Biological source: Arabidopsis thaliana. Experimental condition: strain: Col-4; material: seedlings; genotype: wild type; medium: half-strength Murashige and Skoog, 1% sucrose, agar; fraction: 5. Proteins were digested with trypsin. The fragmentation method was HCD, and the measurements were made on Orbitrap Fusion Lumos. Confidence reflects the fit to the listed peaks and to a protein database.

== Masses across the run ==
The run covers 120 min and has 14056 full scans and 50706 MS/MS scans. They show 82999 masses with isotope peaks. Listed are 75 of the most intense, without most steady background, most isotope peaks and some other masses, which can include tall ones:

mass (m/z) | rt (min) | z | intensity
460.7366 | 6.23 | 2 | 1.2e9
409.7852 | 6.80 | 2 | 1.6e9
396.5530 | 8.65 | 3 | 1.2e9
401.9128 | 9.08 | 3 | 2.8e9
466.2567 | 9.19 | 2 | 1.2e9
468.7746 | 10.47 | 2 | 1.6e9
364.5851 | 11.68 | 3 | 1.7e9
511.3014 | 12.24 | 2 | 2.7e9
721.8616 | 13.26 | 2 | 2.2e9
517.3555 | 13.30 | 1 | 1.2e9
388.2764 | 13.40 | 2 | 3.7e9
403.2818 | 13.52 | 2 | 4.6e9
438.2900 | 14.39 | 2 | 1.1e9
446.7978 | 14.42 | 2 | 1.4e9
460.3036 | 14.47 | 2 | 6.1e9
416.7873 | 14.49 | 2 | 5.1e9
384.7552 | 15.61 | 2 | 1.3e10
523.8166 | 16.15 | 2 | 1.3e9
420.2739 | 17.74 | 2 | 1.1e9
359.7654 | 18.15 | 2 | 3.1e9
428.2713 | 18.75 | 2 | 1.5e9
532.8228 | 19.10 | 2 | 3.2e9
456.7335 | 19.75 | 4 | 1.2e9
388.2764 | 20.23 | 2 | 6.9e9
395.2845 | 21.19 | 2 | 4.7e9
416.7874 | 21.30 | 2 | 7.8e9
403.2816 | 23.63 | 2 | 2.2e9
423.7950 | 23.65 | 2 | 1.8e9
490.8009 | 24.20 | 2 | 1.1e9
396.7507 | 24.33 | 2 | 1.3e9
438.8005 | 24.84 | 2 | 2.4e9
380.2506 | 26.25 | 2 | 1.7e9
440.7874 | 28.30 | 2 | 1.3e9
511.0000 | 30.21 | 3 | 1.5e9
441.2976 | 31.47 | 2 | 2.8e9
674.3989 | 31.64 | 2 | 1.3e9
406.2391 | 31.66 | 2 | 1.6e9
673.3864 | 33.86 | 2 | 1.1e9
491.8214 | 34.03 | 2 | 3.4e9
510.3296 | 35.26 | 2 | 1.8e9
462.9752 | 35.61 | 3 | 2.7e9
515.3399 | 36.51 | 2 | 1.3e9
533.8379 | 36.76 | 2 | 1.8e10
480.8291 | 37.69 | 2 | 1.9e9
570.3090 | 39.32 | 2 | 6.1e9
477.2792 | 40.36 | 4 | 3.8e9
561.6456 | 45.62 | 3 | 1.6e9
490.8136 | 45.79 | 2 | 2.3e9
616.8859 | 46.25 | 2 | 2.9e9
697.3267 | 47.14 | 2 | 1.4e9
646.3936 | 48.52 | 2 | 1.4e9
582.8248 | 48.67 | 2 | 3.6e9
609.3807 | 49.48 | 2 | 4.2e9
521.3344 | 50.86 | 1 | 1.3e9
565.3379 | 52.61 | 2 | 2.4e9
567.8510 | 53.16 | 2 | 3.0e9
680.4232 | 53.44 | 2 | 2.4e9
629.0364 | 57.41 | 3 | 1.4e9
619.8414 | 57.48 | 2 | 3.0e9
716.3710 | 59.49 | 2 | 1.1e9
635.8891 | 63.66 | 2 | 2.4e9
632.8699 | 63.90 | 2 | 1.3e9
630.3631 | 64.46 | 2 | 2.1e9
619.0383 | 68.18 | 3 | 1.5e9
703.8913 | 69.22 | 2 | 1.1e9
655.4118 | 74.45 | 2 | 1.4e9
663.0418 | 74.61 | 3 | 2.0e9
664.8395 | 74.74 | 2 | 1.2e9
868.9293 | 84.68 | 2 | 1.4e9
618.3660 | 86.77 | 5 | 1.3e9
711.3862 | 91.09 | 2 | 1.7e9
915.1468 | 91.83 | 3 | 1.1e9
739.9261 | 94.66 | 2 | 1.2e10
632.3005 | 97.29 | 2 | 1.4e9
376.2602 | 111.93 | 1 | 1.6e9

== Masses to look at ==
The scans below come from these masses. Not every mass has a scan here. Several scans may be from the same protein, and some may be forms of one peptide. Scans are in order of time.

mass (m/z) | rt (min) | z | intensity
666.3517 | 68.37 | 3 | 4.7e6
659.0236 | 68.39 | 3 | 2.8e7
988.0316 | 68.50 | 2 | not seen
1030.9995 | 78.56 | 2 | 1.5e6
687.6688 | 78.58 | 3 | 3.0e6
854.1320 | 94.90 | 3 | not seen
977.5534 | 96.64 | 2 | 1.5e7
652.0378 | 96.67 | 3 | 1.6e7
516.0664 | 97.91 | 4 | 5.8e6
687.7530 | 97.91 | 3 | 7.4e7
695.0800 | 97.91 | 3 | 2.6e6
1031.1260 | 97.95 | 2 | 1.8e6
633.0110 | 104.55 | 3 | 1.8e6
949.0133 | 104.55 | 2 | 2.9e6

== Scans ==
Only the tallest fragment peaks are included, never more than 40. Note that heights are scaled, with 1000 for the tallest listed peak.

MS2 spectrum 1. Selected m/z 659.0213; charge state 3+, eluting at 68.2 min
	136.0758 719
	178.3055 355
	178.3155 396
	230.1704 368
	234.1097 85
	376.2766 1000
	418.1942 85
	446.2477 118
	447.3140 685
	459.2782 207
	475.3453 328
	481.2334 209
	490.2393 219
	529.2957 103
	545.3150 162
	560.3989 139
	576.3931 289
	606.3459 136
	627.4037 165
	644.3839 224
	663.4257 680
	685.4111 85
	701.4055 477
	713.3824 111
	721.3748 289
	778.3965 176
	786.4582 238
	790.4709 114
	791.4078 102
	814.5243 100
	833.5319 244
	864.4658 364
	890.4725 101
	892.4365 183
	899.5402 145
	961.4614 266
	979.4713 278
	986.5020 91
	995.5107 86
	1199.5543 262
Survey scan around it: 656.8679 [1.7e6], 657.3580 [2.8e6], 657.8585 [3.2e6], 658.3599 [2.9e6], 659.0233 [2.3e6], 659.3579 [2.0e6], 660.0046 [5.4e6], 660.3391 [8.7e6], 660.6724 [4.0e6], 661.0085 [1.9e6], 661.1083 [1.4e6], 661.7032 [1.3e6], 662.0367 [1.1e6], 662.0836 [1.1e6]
Fragment ions: 376.2766 [y1+ +K(tmt)], 475.3453 [y2+ +V], 576.3931 [y3+ +T], 663.4257 [y4+ +S], 833.5319 [y6+ +GI], 459.2782 [b3+ +(tmt)-SAA], 606.3459 [b4+ +F], 721.3748 [b5+ +D], 778.3965 [b6+ +G], 892.4365 [b7+ +N], 979.4713 [b8+ +S], 1199.5543 [b10+ +YG], 961.4614 [b8-H2O+], 136.0758 [Imm-Y], 230.1704 [tag ion]
Candidates, best first: {"(tmt)-SAAFDGNSYGISTVK(tmt)": "99%"}
From: Glycerophosphodiester phosphodiesterase GDPDL4 (GDPDL4, Q9FJ62)

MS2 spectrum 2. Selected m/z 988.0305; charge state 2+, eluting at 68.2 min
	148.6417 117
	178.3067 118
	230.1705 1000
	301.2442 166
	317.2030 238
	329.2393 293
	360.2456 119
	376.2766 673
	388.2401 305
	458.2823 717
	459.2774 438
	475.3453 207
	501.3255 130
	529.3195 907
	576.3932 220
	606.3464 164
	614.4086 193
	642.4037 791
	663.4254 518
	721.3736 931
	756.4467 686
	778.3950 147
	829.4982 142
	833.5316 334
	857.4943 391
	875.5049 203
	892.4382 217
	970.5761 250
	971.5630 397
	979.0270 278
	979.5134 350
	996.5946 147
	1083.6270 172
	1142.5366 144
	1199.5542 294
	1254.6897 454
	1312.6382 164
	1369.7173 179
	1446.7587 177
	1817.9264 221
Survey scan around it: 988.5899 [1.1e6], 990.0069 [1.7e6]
The same neutral mass as scan 1, in a different charge state and at about the same time. Recurring here: that scan's b6+, b7+, b10+, y1+, y2+, y3+, y4+ and y6+.
Fragment ions: 376.2766 [y1+ +K(tmt)], 475.3453 [y2+ +V], 576.3932 [y3+ +T], 663.4254 [y4+ +S], 833.5316 [y6+ +GI], 996.5946 [y7+ +Y], 1083.6270 [y8+ +S], 1254.6897 [y10+ +GN], 1369.7173 [y11+ +D], 317.2030 [b1+ +(tmt)-S], 388.2401 [b2+ +A], 459.2774 [b3+ +A], 606.3464 [b4+ +F], 721.3736 [b5+ +D], 778.3950 [b6+ +G], 892.4382 [b7+ +N], 1142.5366 [b9+ +SY], 1199.5542 [b10+ +G], 1312.6382 [b11+ +I], 360.2456 [a2+], 979.0270 [p-H2O++], 979.5134 [p-NH3++], 230.1705 [tag ion]
Candidates, best first: {"(tmt)-SAAFDGNSYGISTVK(tmt)": "99%"}
From: Glycerophosphodiester phosphodiesterase GDPDL4 (GDPDL4, Q9FJ62)

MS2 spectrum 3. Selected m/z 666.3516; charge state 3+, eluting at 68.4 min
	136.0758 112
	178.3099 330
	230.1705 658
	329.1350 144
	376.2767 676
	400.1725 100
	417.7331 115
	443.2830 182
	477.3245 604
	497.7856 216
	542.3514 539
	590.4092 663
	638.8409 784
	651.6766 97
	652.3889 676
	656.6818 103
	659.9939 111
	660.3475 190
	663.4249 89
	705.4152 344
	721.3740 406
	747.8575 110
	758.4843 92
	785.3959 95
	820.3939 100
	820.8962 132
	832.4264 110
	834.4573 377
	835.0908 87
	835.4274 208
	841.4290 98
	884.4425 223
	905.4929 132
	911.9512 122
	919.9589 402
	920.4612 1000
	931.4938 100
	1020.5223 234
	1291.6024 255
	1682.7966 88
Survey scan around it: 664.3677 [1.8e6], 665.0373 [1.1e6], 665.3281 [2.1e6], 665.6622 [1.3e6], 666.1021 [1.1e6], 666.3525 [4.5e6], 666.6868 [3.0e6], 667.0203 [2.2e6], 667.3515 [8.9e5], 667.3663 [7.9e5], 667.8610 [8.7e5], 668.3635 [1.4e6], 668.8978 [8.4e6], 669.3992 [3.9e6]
Fragment ions: none
Candidates, best first: no peptide assigned

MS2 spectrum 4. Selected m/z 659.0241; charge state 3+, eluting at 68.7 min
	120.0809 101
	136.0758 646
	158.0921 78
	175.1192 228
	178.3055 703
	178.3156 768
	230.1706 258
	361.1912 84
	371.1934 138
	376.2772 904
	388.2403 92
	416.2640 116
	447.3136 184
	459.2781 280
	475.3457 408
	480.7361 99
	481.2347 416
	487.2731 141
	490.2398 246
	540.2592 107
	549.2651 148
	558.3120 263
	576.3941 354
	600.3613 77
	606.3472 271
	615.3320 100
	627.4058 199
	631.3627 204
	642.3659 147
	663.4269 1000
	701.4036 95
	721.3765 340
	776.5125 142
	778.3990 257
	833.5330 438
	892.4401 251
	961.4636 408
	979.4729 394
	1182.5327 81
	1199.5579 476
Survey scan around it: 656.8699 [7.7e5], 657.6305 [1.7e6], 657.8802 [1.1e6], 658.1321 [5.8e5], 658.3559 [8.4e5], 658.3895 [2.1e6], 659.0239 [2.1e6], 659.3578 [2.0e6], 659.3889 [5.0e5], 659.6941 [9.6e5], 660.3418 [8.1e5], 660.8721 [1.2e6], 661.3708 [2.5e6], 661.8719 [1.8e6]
The same neutral mass as scan 2, in a different charge state and at about the same time. The peaks in common include that scan's b6+, b7+, b10+, y1+, y2+, y3+, y4+ and y6+.
Fragment ions: 376.2772 [y1+ +K(tmt)], 475.3457 [y2+ +V], 576.3941 [y3+ +T], 663.4269 [y4+ +S], 776.5125 [y5+ +I], 833.5330 [y6+ +G], 388.2403 [b2+ +(tmt)-SA], 459.2781 [b3+ +A], 606.3472 [b4+ +F], 721.3765 [b5+ +D], 778.3990 [b6+ +G], 892.4401 [b7+ +N], 979.4729 [b8+ +S], 1199.5579 [b10+ +YG], 961.4636 [b8-H2O+], 1182.5327 [b10-NH3+], 120.0809 [Imm-F], 136.0758 [Imm-Y], 230.1706 [tag ion]
Candidates, best first: {"(tmt)-SAAFDGNSYGISTVK(tmt)": "99%"}
From: Glycerophosphodiester phosphodiesterase GDPDL4 (GDPDL4, Q9FJ62)

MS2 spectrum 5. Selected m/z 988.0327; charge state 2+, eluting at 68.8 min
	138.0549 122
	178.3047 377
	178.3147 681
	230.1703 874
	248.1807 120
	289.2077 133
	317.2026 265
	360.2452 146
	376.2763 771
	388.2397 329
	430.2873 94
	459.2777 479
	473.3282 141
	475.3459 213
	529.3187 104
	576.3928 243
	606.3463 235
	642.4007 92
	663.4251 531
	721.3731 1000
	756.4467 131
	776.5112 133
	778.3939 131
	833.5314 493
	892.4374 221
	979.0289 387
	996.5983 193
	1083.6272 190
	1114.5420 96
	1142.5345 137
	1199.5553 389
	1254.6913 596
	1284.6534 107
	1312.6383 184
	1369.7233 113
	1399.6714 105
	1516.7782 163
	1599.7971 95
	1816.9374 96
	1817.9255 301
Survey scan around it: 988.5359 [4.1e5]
The same neutral mass as scan 4, in a different charge state and at about the same time. Shared peaks include that scan's b7+, b10+, y1+, y2+, y3+, y4+, y5+ and y6+.
Fragment ions: 376.2763 [y1+ +K(tmt)], 475.3459 [y2+ +V], 576.3928 [y3+ +T], 663.4251 [y4+ +S], 776.5112 [y5+ +I], 833.5314 [y6+ +G], 996.5983 [y7+ +Y], 1083.6272 [y8+ +S], 1254.6913 [y10+ +GN], 1369.7233 [y11+ +D], 1516.7782 [y12+ +F], 317.2026 [b1+ +(tmt)-S], 388.2397 [b2+ +A], 459.2777 [b3+ +A], 606.3463 [b4+ +F], 721.3731 [b5+ +D], 778.3939 [b6+ +G], 892.4374 [b7+ +N], 1142.5345 [b9+ +SY], 1199.5553 [b10+ +G], 1312.6383 [b11+ +I], 1399.6714 [b12+ +S], 1599.7971 [b14+ +TV], 289.2077 [a1+], 360.2452 [a2+], 1114.5420 [a9+], 979.0289 [p-H2O++], 230.1703 [tag ion]
Candidates, best first: {"(tmt)-SAAFDGNSYGISTVK(tmt)": "99%"}
From: Glycerophosphodiester phosphodiesterase GDPDL4 (GDPDL4, Q9FJ62)

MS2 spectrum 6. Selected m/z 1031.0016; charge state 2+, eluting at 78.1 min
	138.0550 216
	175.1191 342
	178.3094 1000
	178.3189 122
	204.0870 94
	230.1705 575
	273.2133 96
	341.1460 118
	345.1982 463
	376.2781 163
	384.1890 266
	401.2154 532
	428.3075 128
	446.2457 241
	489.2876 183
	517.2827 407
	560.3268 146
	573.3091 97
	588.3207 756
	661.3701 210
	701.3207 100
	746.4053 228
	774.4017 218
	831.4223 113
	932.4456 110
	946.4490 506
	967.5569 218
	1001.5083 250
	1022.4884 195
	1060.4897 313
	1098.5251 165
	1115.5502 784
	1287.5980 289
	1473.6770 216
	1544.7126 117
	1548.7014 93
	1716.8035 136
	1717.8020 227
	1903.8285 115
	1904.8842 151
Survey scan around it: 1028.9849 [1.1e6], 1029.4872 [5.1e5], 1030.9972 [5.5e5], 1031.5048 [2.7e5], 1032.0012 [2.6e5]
Fragment ions: 175.1191 [y1+ +R], 401.2154 [y3+ +PE], 661.3701 [y5+ +FI], 1001.5083 [y8+ +PNE], 1115.5502 [y9+ +N], 1287.5980 [y11+ +GD], 1473.6770 [y12+ +W], 1544.7126 [y13+ +A], 1716.8035 [y15+ +TA], 345.1982 [b1+ +(tmt)-D], 446.2457 [b2+ +T], 517.2827 [b3+ +A], 588.3207 [b4+ +A], 774.4017 [b5+ +W], 831.4223 [b6+ +G], 946.4490 [b7+ +D], 1060.4897 [b8+ +N], 384.1890 [y3-NH3+], 1098.5251 [y9-NH3+], 489.2876 [a3+], 560.3268 [a4+], 746.4053 [a5+], 1022.4884 [p-NH3++], 341.1460 [PNE internal], 230.1705 [tag ion], 1717.8020 [y15+ iso1]
Candidates, best first: {"(tmt)-DTAAWGDNPNEFIPER": "99%"}
From: Cytochrome P450 83B1 (CYP83B1, O65782)

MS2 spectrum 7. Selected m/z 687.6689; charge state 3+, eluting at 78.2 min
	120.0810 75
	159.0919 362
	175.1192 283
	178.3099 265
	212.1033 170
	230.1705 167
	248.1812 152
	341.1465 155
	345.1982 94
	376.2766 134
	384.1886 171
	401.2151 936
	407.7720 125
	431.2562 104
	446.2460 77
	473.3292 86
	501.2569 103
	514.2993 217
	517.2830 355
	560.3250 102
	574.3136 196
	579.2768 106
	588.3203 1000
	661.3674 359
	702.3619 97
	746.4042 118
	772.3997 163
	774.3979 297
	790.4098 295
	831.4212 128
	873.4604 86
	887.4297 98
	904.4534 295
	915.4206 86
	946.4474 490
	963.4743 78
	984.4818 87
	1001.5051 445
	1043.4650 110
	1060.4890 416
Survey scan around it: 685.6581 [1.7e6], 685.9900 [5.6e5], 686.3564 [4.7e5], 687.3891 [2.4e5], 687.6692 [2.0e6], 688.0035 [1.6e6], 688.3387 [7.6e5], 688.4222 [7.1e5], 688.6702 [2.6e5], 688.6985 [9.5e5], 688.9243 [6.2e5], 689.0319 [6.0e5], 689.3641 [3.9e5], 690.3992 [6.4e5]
Same neutral mass as scan 6, at another charge and at about the same time. Shared peaks include scan 6's b5+, b6+, b7+, b8+, y1+, y3+, y5+ and y8+.
Fragment ions: 175.1192 [y1+ +R], 401.2151 [y3+ +PE], 514.2993 [y4+ +I], 661.3674 [y5+ +F], 790.4098 [y6+ +E], 904.4534 [y7+ +N], 1001.5051 [y8+ +P], 501.2569 [y8++], 345.1982 [b1+ +(tmt)-D], 446.2460 [b2+ +T], 517.2830 [b3+ +A], 588.3203 [b4+ +A], 774.3979 [b5+ +W], 831.4212 [b6+ +G], 946.4474 [b7+ +D], 1060.4890 [b8+ +N], 384.1886 [y3-NH3+], 772.3997 [y6-H2O+], 887.4297 [y7-NH3+], 984.4818 [y8-NH3+], 1043.4650 [b8-NH3+], 560.3250 [a4+], 746.4042 [a5+], 212.1033 [NP internal], 341.1465 [PNE internal], 120.0810 [Imm-F], 159.0919 [Imm-W], 230.1705 [tag ion]
Candidates, best first: {"(tmt)-DTAAWGDNPNEFIPER": "99%"}
From: Cytochrome P450 83B1 (CYP83B1, O65782)

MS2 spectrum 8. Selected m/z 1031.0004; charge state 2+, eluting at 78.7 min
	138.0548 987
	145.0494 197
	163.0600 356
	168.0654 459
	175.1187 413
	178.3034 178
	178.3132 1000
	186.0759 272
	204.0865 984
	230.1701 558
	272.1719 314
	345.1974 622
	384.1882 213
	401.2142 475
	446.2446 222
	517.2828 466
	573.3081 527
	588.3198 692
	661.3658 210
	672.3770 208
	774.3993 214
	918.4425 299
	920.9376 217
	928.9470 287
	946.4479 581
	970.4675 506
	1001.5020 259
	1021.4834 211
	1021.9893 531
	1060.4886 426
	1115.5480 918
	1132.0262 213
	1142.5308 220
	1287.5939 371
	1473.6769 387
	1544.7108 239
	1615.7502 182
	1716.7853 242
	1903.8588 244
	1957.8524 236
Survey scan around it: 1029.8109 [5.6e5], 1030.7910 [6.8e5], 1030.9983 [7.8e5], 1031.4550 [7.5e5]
Same neutral mass as scan 7, in a different charge state and at about the same time. The peaks in common include that scan's b4+, b5+, b7+, b8+, y1+, y3+, y5+ and y8+.
Fragment ions: 175.1187 [y1+ +R], 401.2142 [y3+ +PE], 661.3658 [y5+ +FI], 1001.5020 [y8+ +PNE], 1115.5480 [y9+ +N], 1287.5939 [y11+ +GD], 1473.6769 [y12+ +W], 1544.7108 [y13+ +A], 1615.7502 [y14+ +A], 1716.7853 [y15+ +T], 345.1974 [b1+ +(tmt)-D], 446.2446 [b2+ +T], 517.2828 [b3+ +A], 588.3198 [b4+ +A], 774.3993 [b5+ +W], 946.4479 [b7+ +GD], 1060.4886 [b8+ +N], 384.1882 [y3-NH3+], 1021.9893 [p-H2O++], 230.1701 [tag ion]
Candidates, best first: {"(tmt)-DTAAWGDNPNEFIPER": "99%"}
From: Cytochrome P450 83B1 (CYP83B1, O65782)

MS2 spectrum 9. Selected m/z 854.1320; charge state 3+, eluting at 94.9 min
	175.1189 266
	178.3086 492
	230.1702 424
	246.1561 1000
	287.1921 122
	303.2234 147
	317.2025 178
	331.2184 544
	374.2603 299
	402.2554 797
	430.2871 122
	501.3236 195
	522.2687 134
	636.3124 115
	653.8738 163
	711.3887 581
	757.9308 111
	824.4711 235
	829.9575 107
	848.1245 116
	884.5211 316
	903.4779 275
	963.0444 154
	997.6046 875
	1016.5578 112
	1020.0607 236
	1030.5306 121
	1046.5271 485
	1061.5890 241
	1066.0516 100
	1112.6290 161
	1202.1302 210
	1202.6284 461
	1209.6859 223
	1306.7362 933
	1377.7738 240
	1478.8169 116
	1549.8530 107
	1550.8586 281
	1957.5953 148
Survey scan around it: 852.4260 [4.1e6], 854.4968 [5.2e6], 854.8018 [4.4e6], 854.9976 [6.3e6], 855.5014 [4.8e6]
Fragment ions: 175.1189 [y1+ +R], 522.2687 [y4+ +PYS], 636.3124 [y5+ +N], 1046.5271 [y9+], 1202.6284 [y10+ +R], 1030.5306 [y17++], 1066.0516 [y18++ +A], 317.2025 [b1+ +(tmt)-S], 430.2871 [b2+ +L], 501.3236 [b3+ +A], 903.4779 [b6+ +WSE], 1016.5578 [b7+ +I], 757.9308 [b11++], 963.0444 [b15++], 1020.0607 [b16++ +N], 848.1245 [p-H2O+++], 230.1702 [tag ion]
Candidates, best first: {"(tmt)-SLAWSEIQTLRPAIENPYSR": "99%"}
From: Glycerophosphodiester phosphodiesterase GDPDL4 (GDPDL4, Q9FJ62)

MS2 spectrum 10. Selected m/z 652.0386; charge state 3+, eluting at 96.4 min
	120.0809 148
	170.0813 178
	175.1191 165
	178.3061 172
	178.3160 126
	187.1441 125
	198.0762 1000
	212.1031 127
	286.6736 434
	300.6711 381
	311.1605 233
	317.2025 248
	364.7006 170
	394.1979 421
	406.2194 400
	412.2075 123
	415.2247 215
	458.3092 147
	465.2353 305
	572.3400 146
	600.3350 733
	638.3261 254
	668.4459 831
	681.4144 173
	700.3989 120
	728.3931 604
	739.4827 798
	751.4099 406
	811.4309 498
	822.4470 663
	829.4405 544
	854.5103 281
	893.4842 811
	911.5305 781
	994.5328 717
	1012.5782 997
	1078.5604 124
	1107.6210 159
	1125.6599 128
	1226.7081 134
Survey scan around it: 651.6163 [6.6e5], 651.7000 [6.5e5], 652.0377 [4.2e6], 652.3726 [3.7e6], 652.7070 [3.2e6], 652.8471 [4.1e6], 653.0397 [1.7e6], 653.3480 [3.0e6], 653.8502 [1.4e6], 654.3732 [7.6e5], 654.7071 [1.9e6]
Fragment ions: 175.1191 [y1+ +R], 458.3092 [y4+ +VIA], 668.4459 [y6+ +PL], 739.4827 [y7+ +A], 854.5103 [y8+ +D], 911.5305 [y9+ +G], 1012.5782 [y10+ +T], 1125.6599 [y11+ +L], 1226.7081 [y12+ +T], 317.2025 [b1+ +(tmt)-S], 600.3350 [b3+ +PW], 728.3931 [b4+ +Q], 829.4405 [b5+ +T], 811.4309 [b5-H2O+], 572.3400 [a3+], 700.3989 [a4+]
Candidates, best first: {"(tmt)-SPWQTLTGDAPLVIAR": "99%"}
From: Glycerophosphodiester phosphodiesterase GDPDL4 (GDPDL4, Q9FJ62)

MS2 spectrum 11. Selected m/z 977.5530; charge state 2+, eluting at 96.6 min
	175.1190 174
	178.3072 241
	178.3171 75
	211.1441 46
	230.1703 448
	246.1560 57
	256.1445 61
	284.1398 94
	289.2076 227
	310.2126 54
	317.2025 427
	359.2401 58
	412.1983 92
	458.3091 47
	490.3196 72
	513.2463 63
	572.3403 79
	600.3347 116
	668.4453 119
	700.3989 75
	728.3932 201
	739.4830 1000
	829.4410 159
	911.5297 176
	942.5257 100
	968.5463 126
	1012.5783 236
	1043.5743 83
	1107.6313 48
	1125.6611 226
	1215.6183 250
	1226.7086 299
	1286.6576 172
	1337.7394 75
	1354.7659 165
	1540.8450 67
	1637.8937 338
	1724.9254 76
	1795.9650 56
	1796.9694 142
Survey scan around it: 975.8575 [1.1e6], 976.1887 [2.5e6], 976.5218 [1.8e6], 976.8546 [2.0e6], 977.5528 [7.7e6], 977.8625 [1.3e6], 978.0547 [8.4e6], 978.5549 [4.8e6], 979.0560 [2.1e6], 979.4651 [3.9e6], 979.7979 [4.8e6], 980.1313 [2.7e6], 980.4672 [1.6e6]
The same neutral mass as scan 10, at another charge and at about the same time. The peaks in common include scan 10's y1+, y4+, y6+, y7+, y9+, y10+, y11+ and y12+.
Fragment ions: 175.1190 [y1+ +R], 246.1560 [y2+ +A], 359.2401 [y3+ +I], 458.3091 [y4+ +V], 668.4453 [y6+ +PL], 739.4830 [y7+ +A], 911.5297 [y9+ +GD], 1012.5783 [y10+ +T], 1125.6611 [y11+ +L], 1226.7086 [y12+ +T], 1354.7659 [y13+ +Q], 1540.8450 [y14+ +W], 1637.8937 [y15+ +P], 317.2025 [b1+ +(tmt)-S], 600.3347 [b3+ +PW], 728.3932 [b4+ +Q], 829.4410 [b5+ +T], 942.5257 [b6+ +L], 1043.5743 [b7+ +T], 1215.6183 [b9+ +GD], 1286.6576 [b10+ +A], 1337.7394 [y13-NH3+], 289.2076 [a1+], 572.3403 [a3+], 700.3989 [a4+], 968.5463 [p-H2O++], 211.1441 [PL internal], 256.1445 [PW-CO internal], 284.1398 [PW internal], 310.2126 [PLV internal], 412.1983 [PWQ internal], 513.2463 [PWQT internal], 230.1703 [tag ion]
Candidates, best first: {"(tmt)-SPWQTLTGDAPLVIAR": "99%"}
From: Glycerophosphodiester phosphodiesterase GDPDL4 (GDPDL4, Q9FJ62)

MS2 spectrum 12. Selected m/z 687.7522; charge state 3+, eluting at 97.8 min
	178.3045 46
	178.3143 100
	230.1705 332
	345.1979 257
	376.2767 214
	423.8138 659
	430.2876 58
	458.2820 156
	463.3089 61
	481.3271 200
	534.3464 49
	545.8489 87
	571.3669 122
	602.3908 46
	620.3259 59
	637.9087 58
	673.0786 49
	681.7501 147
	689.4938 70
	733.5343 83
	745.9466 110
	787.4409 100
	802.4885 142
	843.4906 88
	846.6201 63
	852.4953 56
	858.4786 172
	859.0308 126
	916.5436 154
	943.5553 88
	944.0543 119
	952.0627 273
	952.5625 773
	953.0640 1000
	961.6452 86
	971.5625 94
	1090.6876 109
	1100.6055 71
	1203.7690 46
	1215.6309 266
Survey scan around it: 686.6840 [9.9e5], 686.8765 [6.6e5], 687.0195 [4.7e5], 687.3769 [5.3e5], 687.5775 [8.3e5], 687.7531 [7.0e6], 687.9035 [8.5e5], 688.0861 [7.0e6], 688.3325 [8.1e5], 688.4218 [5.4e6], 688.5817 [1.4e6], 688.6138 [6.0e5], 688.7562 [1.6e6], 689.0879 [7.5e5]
Fragment ions: 376.2767 [y1+ +K(tmt)], 733.5343 [y2+ +K(tmt)], 846.6201 [y3+ +I], 423.8138 [y3++], 961.6452 [y4+ +D], 481.3271 [y4++], 1090.6876 [y5+ +E], 545.8489 [y5++], 1203.7690 [y6+ +I], 602.3908 [y6++], 637.9087 [y7++ +A], 745.9466 [y9++ +DT], 802.4885 [y10++ +L], 859.0308 [y11++ +I], 345.1979 [b1+ +(tmt)-D], 458.2820 [b2+ +I], 571.3669 [b3+ +L], 787.4409 [b5+ +DT], 858.4786 [b6+ +A], 971.5625 [b7+ +I], 1100.6055 [b8+ +E], 1215.6309 [b9+ +D], 843.4906 [b11++ +IK(tmt)], 430.2876 [a2+], 681.7501 [p-H2O+++], 230.1705 [tag ion]
Candidates, best first: {"(tmt)-DILDTAIEDIK(tmt)K(tmt)": "99%"}
From: Glycerophosphodiester phosphodiesterase GDPDL4 (GDPDL4, Q9FJ62)

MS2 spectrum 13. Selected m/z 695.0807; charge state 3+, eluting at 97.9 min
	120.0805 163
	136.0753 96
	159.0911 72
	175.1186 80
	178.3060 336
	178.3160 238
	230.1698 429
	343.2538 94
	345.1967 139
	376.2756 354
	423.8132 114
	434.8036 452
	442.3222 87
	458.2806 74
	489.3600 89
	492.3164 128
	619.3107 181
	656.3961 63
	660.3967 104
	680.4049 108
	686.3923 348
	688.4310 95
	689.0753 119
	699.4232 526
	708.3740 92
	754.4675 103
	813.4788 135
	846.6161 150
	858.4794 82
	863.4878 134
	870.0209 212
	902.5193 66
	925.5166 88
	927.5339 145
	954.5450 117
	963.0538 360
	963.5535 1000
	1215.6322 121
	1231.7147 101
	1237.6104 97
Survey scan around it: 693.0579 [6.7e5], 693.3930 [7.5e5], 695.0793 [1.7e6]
Compared with scan 12, this peptide measures about 21.99 Da heavier. The peaks in common include that scan's b1+, b2+, b6+, y1+, y3+ and y3++. Moved by the same mass, divided by the ion's charge: that scan's b9+ to 1237.6104, y4++ to 492.3164, y10++ to 813.4788, y11++ to 870.0209.
Fragment ions: 376.2756 [y1+ +K(tmt)], 846.6161 [y3+ +IK(tmt)], 423.8132 [y3++], 492.3164 [y4++ +D(na)], 699.4232 [y8++], 813.4788 [y10++ +LD], 870.0209 [y11++ +I], 345.1967 [b1+ +(tmt)-D], 458.2806 [b2+ +I], 686.3923 [b4+ +LD], 858.4794 [b6+ +TA], 1237.6104 [b9+ +IED(na)], 689.0753 [p-H2O+++], 230.1698 [tag ion]
Candidates, best first: {"(tmt)-DILDTAIEDIK(tmt)K(tmt) and a sodium ion in place of a proton (+21.982 Da), position not fixed by the fragments": "90%"}
From: Glycerophosphodiester phosphodiesterase GDPDL4 (GDPDL4, Q9FJ62)

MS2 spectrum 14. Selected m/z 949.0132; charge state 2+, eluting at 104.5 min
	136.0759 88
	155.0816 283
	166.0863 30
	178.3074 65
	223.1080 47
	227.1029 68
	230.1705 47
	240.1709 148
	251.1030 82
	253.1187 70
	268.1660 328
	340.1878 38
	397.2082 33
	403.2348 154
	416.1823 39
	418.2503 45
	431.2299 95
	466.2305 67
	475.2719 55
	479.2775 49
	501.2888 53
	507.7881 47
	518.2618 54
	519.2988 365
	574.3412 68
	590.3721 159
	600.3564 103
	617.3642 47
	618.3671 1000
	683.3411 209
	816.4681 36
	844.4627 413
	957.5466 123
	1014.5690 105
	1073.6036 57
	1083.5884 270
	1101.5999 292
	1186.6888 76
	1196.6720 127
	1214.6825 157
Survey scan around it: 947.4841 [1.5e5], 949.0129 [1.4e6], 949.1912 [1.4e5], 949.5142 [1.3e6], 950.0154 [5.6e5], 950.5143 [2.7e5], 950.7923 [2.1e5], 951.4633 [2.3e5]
Fragment ions: 166.0863 [y1+ +F], 253.1187 [y2+ +S], 416.1823 [y3+ +Y], 683.3411 [y6+ +PGI], 418.2503 [b2+ +(tmt)-ST], 519.2988 [b3+ +T], 618.3671 [b4+ +V], 844.4627 [b6+ +PE], 957.5466 [b7+ +I], 1014.5690 [b8+ +G], 1101.5999 [b9+ +S], 1214.6825 [b10+ +L], 501.2888 [b3-H2O+], 600.3564 [b4-H2O+], 1083.5884 [b9-H2O+], 1196.6720 [b10-H2O+], 590.3721 [a4+], 816.4681 [a6+], 1073.6036 [a9+], 1186.6888 [a10+], 155.0816 [PG internal], 223.1080 [YS-CO internal], 227.1029 [PE internal], 251.1030 [YS internal], 268.1660 [LPG internal], 340.1878 [PEI internal], 397.2082 [PEIG internal], 431.2299 [PGIY internal], 518.2618 [PGIYS internal], 136.0759 [Imm-Y], 230.1705 [tag ion]
Candidates, best first: {"(tmt)-STTVPEIGSLPGIYSF": "99%"}
From: Glycerophosphodiester phosphodiesterase GDPDL4 (GDPDL4, Q9FJ62)

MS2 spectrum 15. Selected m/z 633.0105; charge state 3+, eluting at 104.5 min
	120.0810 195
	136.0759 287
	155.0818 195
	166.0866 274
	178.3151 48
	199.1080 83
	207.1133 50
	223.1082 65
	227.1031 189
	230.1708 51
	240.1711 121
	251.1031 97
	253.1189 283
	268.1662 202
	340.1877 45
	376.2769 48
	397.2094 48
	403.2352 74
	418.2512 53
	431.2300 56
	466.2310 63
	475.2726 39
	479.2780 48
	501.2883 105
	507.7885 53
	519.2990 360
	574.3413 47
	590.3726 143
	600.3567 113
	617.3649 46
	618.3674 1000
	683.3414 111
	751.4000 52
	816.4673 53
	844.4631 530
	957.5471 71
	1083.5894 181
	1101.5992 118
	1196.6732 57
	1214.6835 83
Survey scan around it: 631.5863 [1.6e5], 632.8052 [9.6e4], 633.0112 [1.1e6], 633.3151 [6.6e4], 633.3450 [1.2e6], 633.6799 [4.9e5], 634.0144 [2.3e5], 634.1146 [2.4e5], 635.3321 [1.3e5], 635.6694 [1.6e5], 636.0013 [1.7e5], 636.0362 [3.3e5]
The same neutral mass as scan 14, in a different charge state and at about the same time. The peaks in common include scan 14's b4+, b6+, b7+, b9+, b10+, y1+, y2+ and y6+.
Fragment ions: 166.0866 [y1+ +F], 253.1189 [y2+ +S], 683.3414 [y6+], 418.2512 [b2+ +(tmt)-ST], 519.2990 [b3+ +T], 618.3674 [b4+ +V], 844.4631 [b6+ +PE], 957.5471 [b7+ +I], 1101.5992 [b9+ +GS], 1214.6835 [b10+ +L], 501.2883 [b3-H2O+], 600.3567 [b4-H2O+], 1083.5894 [b9-H2O+], 1196.6732 [b10-H2O+], 590.3726 [a4+], 816.4673 [a6+], 155.0818 [PG internal], 199.1080 [PE-CO internal], 223.1082 [YS-CO internal], 227.1031 [PE internal], 251.1031 [YS internal], 268.1662 [LPG internal], 340.1877 [PEI internal], 397.2094 [PEIG internal], 431.2300 [PGIY internal], 120.0810 [Imm-F], 136.0759 [Imm-Y], 230.1708 [tag ion]
Candidates, best first: {"(tmt)-STTVPEIGSLPGIYSF": "99%"}
From: Glycerophosphodiester phosphodiesterase GDPDL4 (GDPDL4, Q9FJ62)

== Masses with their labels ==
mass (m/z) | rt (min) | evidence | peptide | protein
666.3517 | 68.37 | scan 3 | no label | -
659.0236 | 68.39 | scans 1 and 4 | (tmt)-SAAFDGNSYGISTVK(tmt) | GDPDL4
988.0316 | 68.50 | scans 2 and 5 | (tmt)-SAAFDGNSYGISTVK(tmt) | GDPDL4
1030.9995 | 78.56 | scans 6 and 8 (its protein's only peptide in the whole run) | (tmt)-DTAAWGDNPNEFIPER | CYP83B1 (rests on one peptide)
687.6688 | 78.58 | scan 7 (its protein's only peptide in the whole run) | (tmt)-DTAAWGDNPNEFIPER | CYP83B1 (rests on one peptide)
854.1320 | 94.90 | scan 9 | (tmt)-SLAWSEIQTLRPAIENPYSR | GDPDL4
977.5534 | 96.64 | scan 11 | (tmt)-SPWQTLTGDAPLVIAR | GDPDL4
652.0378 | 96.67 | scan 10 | (tmt)-SPWQTLTGDAPLVIAR | GDPDL4
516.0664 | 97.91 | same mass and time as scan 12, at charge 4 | (tmt)-DILDTAIEDIK(tmt)K(tmt) | GDPDL4
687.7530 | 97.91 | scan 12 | (tmt)-DILDTAIEDIK(tmt)K(tmt) | GDPDL4
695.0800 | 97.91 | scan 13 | (tmt)-DILDTAIEDIK(tmt)K(tmt) + a sodium ion in place of a proton (+21.982 Da) (site open) | GDPDL4
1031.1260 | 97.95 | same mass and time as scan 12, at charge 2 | (tmt)-DILDTAIEDIK(tmt)K(tmt) | GDPDL4
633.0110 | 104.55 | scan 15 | (tmt)-STTVPEIGSLPGIYSF | GDPDL4
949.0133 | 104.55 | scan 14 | (tmt)-STTVPEIGSLPGIYSF | GDPDL4

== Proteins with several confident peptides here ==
- Scans 1, 2, 4, 5, 9, 10, 11, 12, 13, 14 and 15: 5 peptides of Glycerophosphodiester phosphodiesterase GDPDL4 (GDPDL4, Q9FJ62). These scans cover residues 40-55, 153-167, 431-466 and 572-583 of its 766 residues.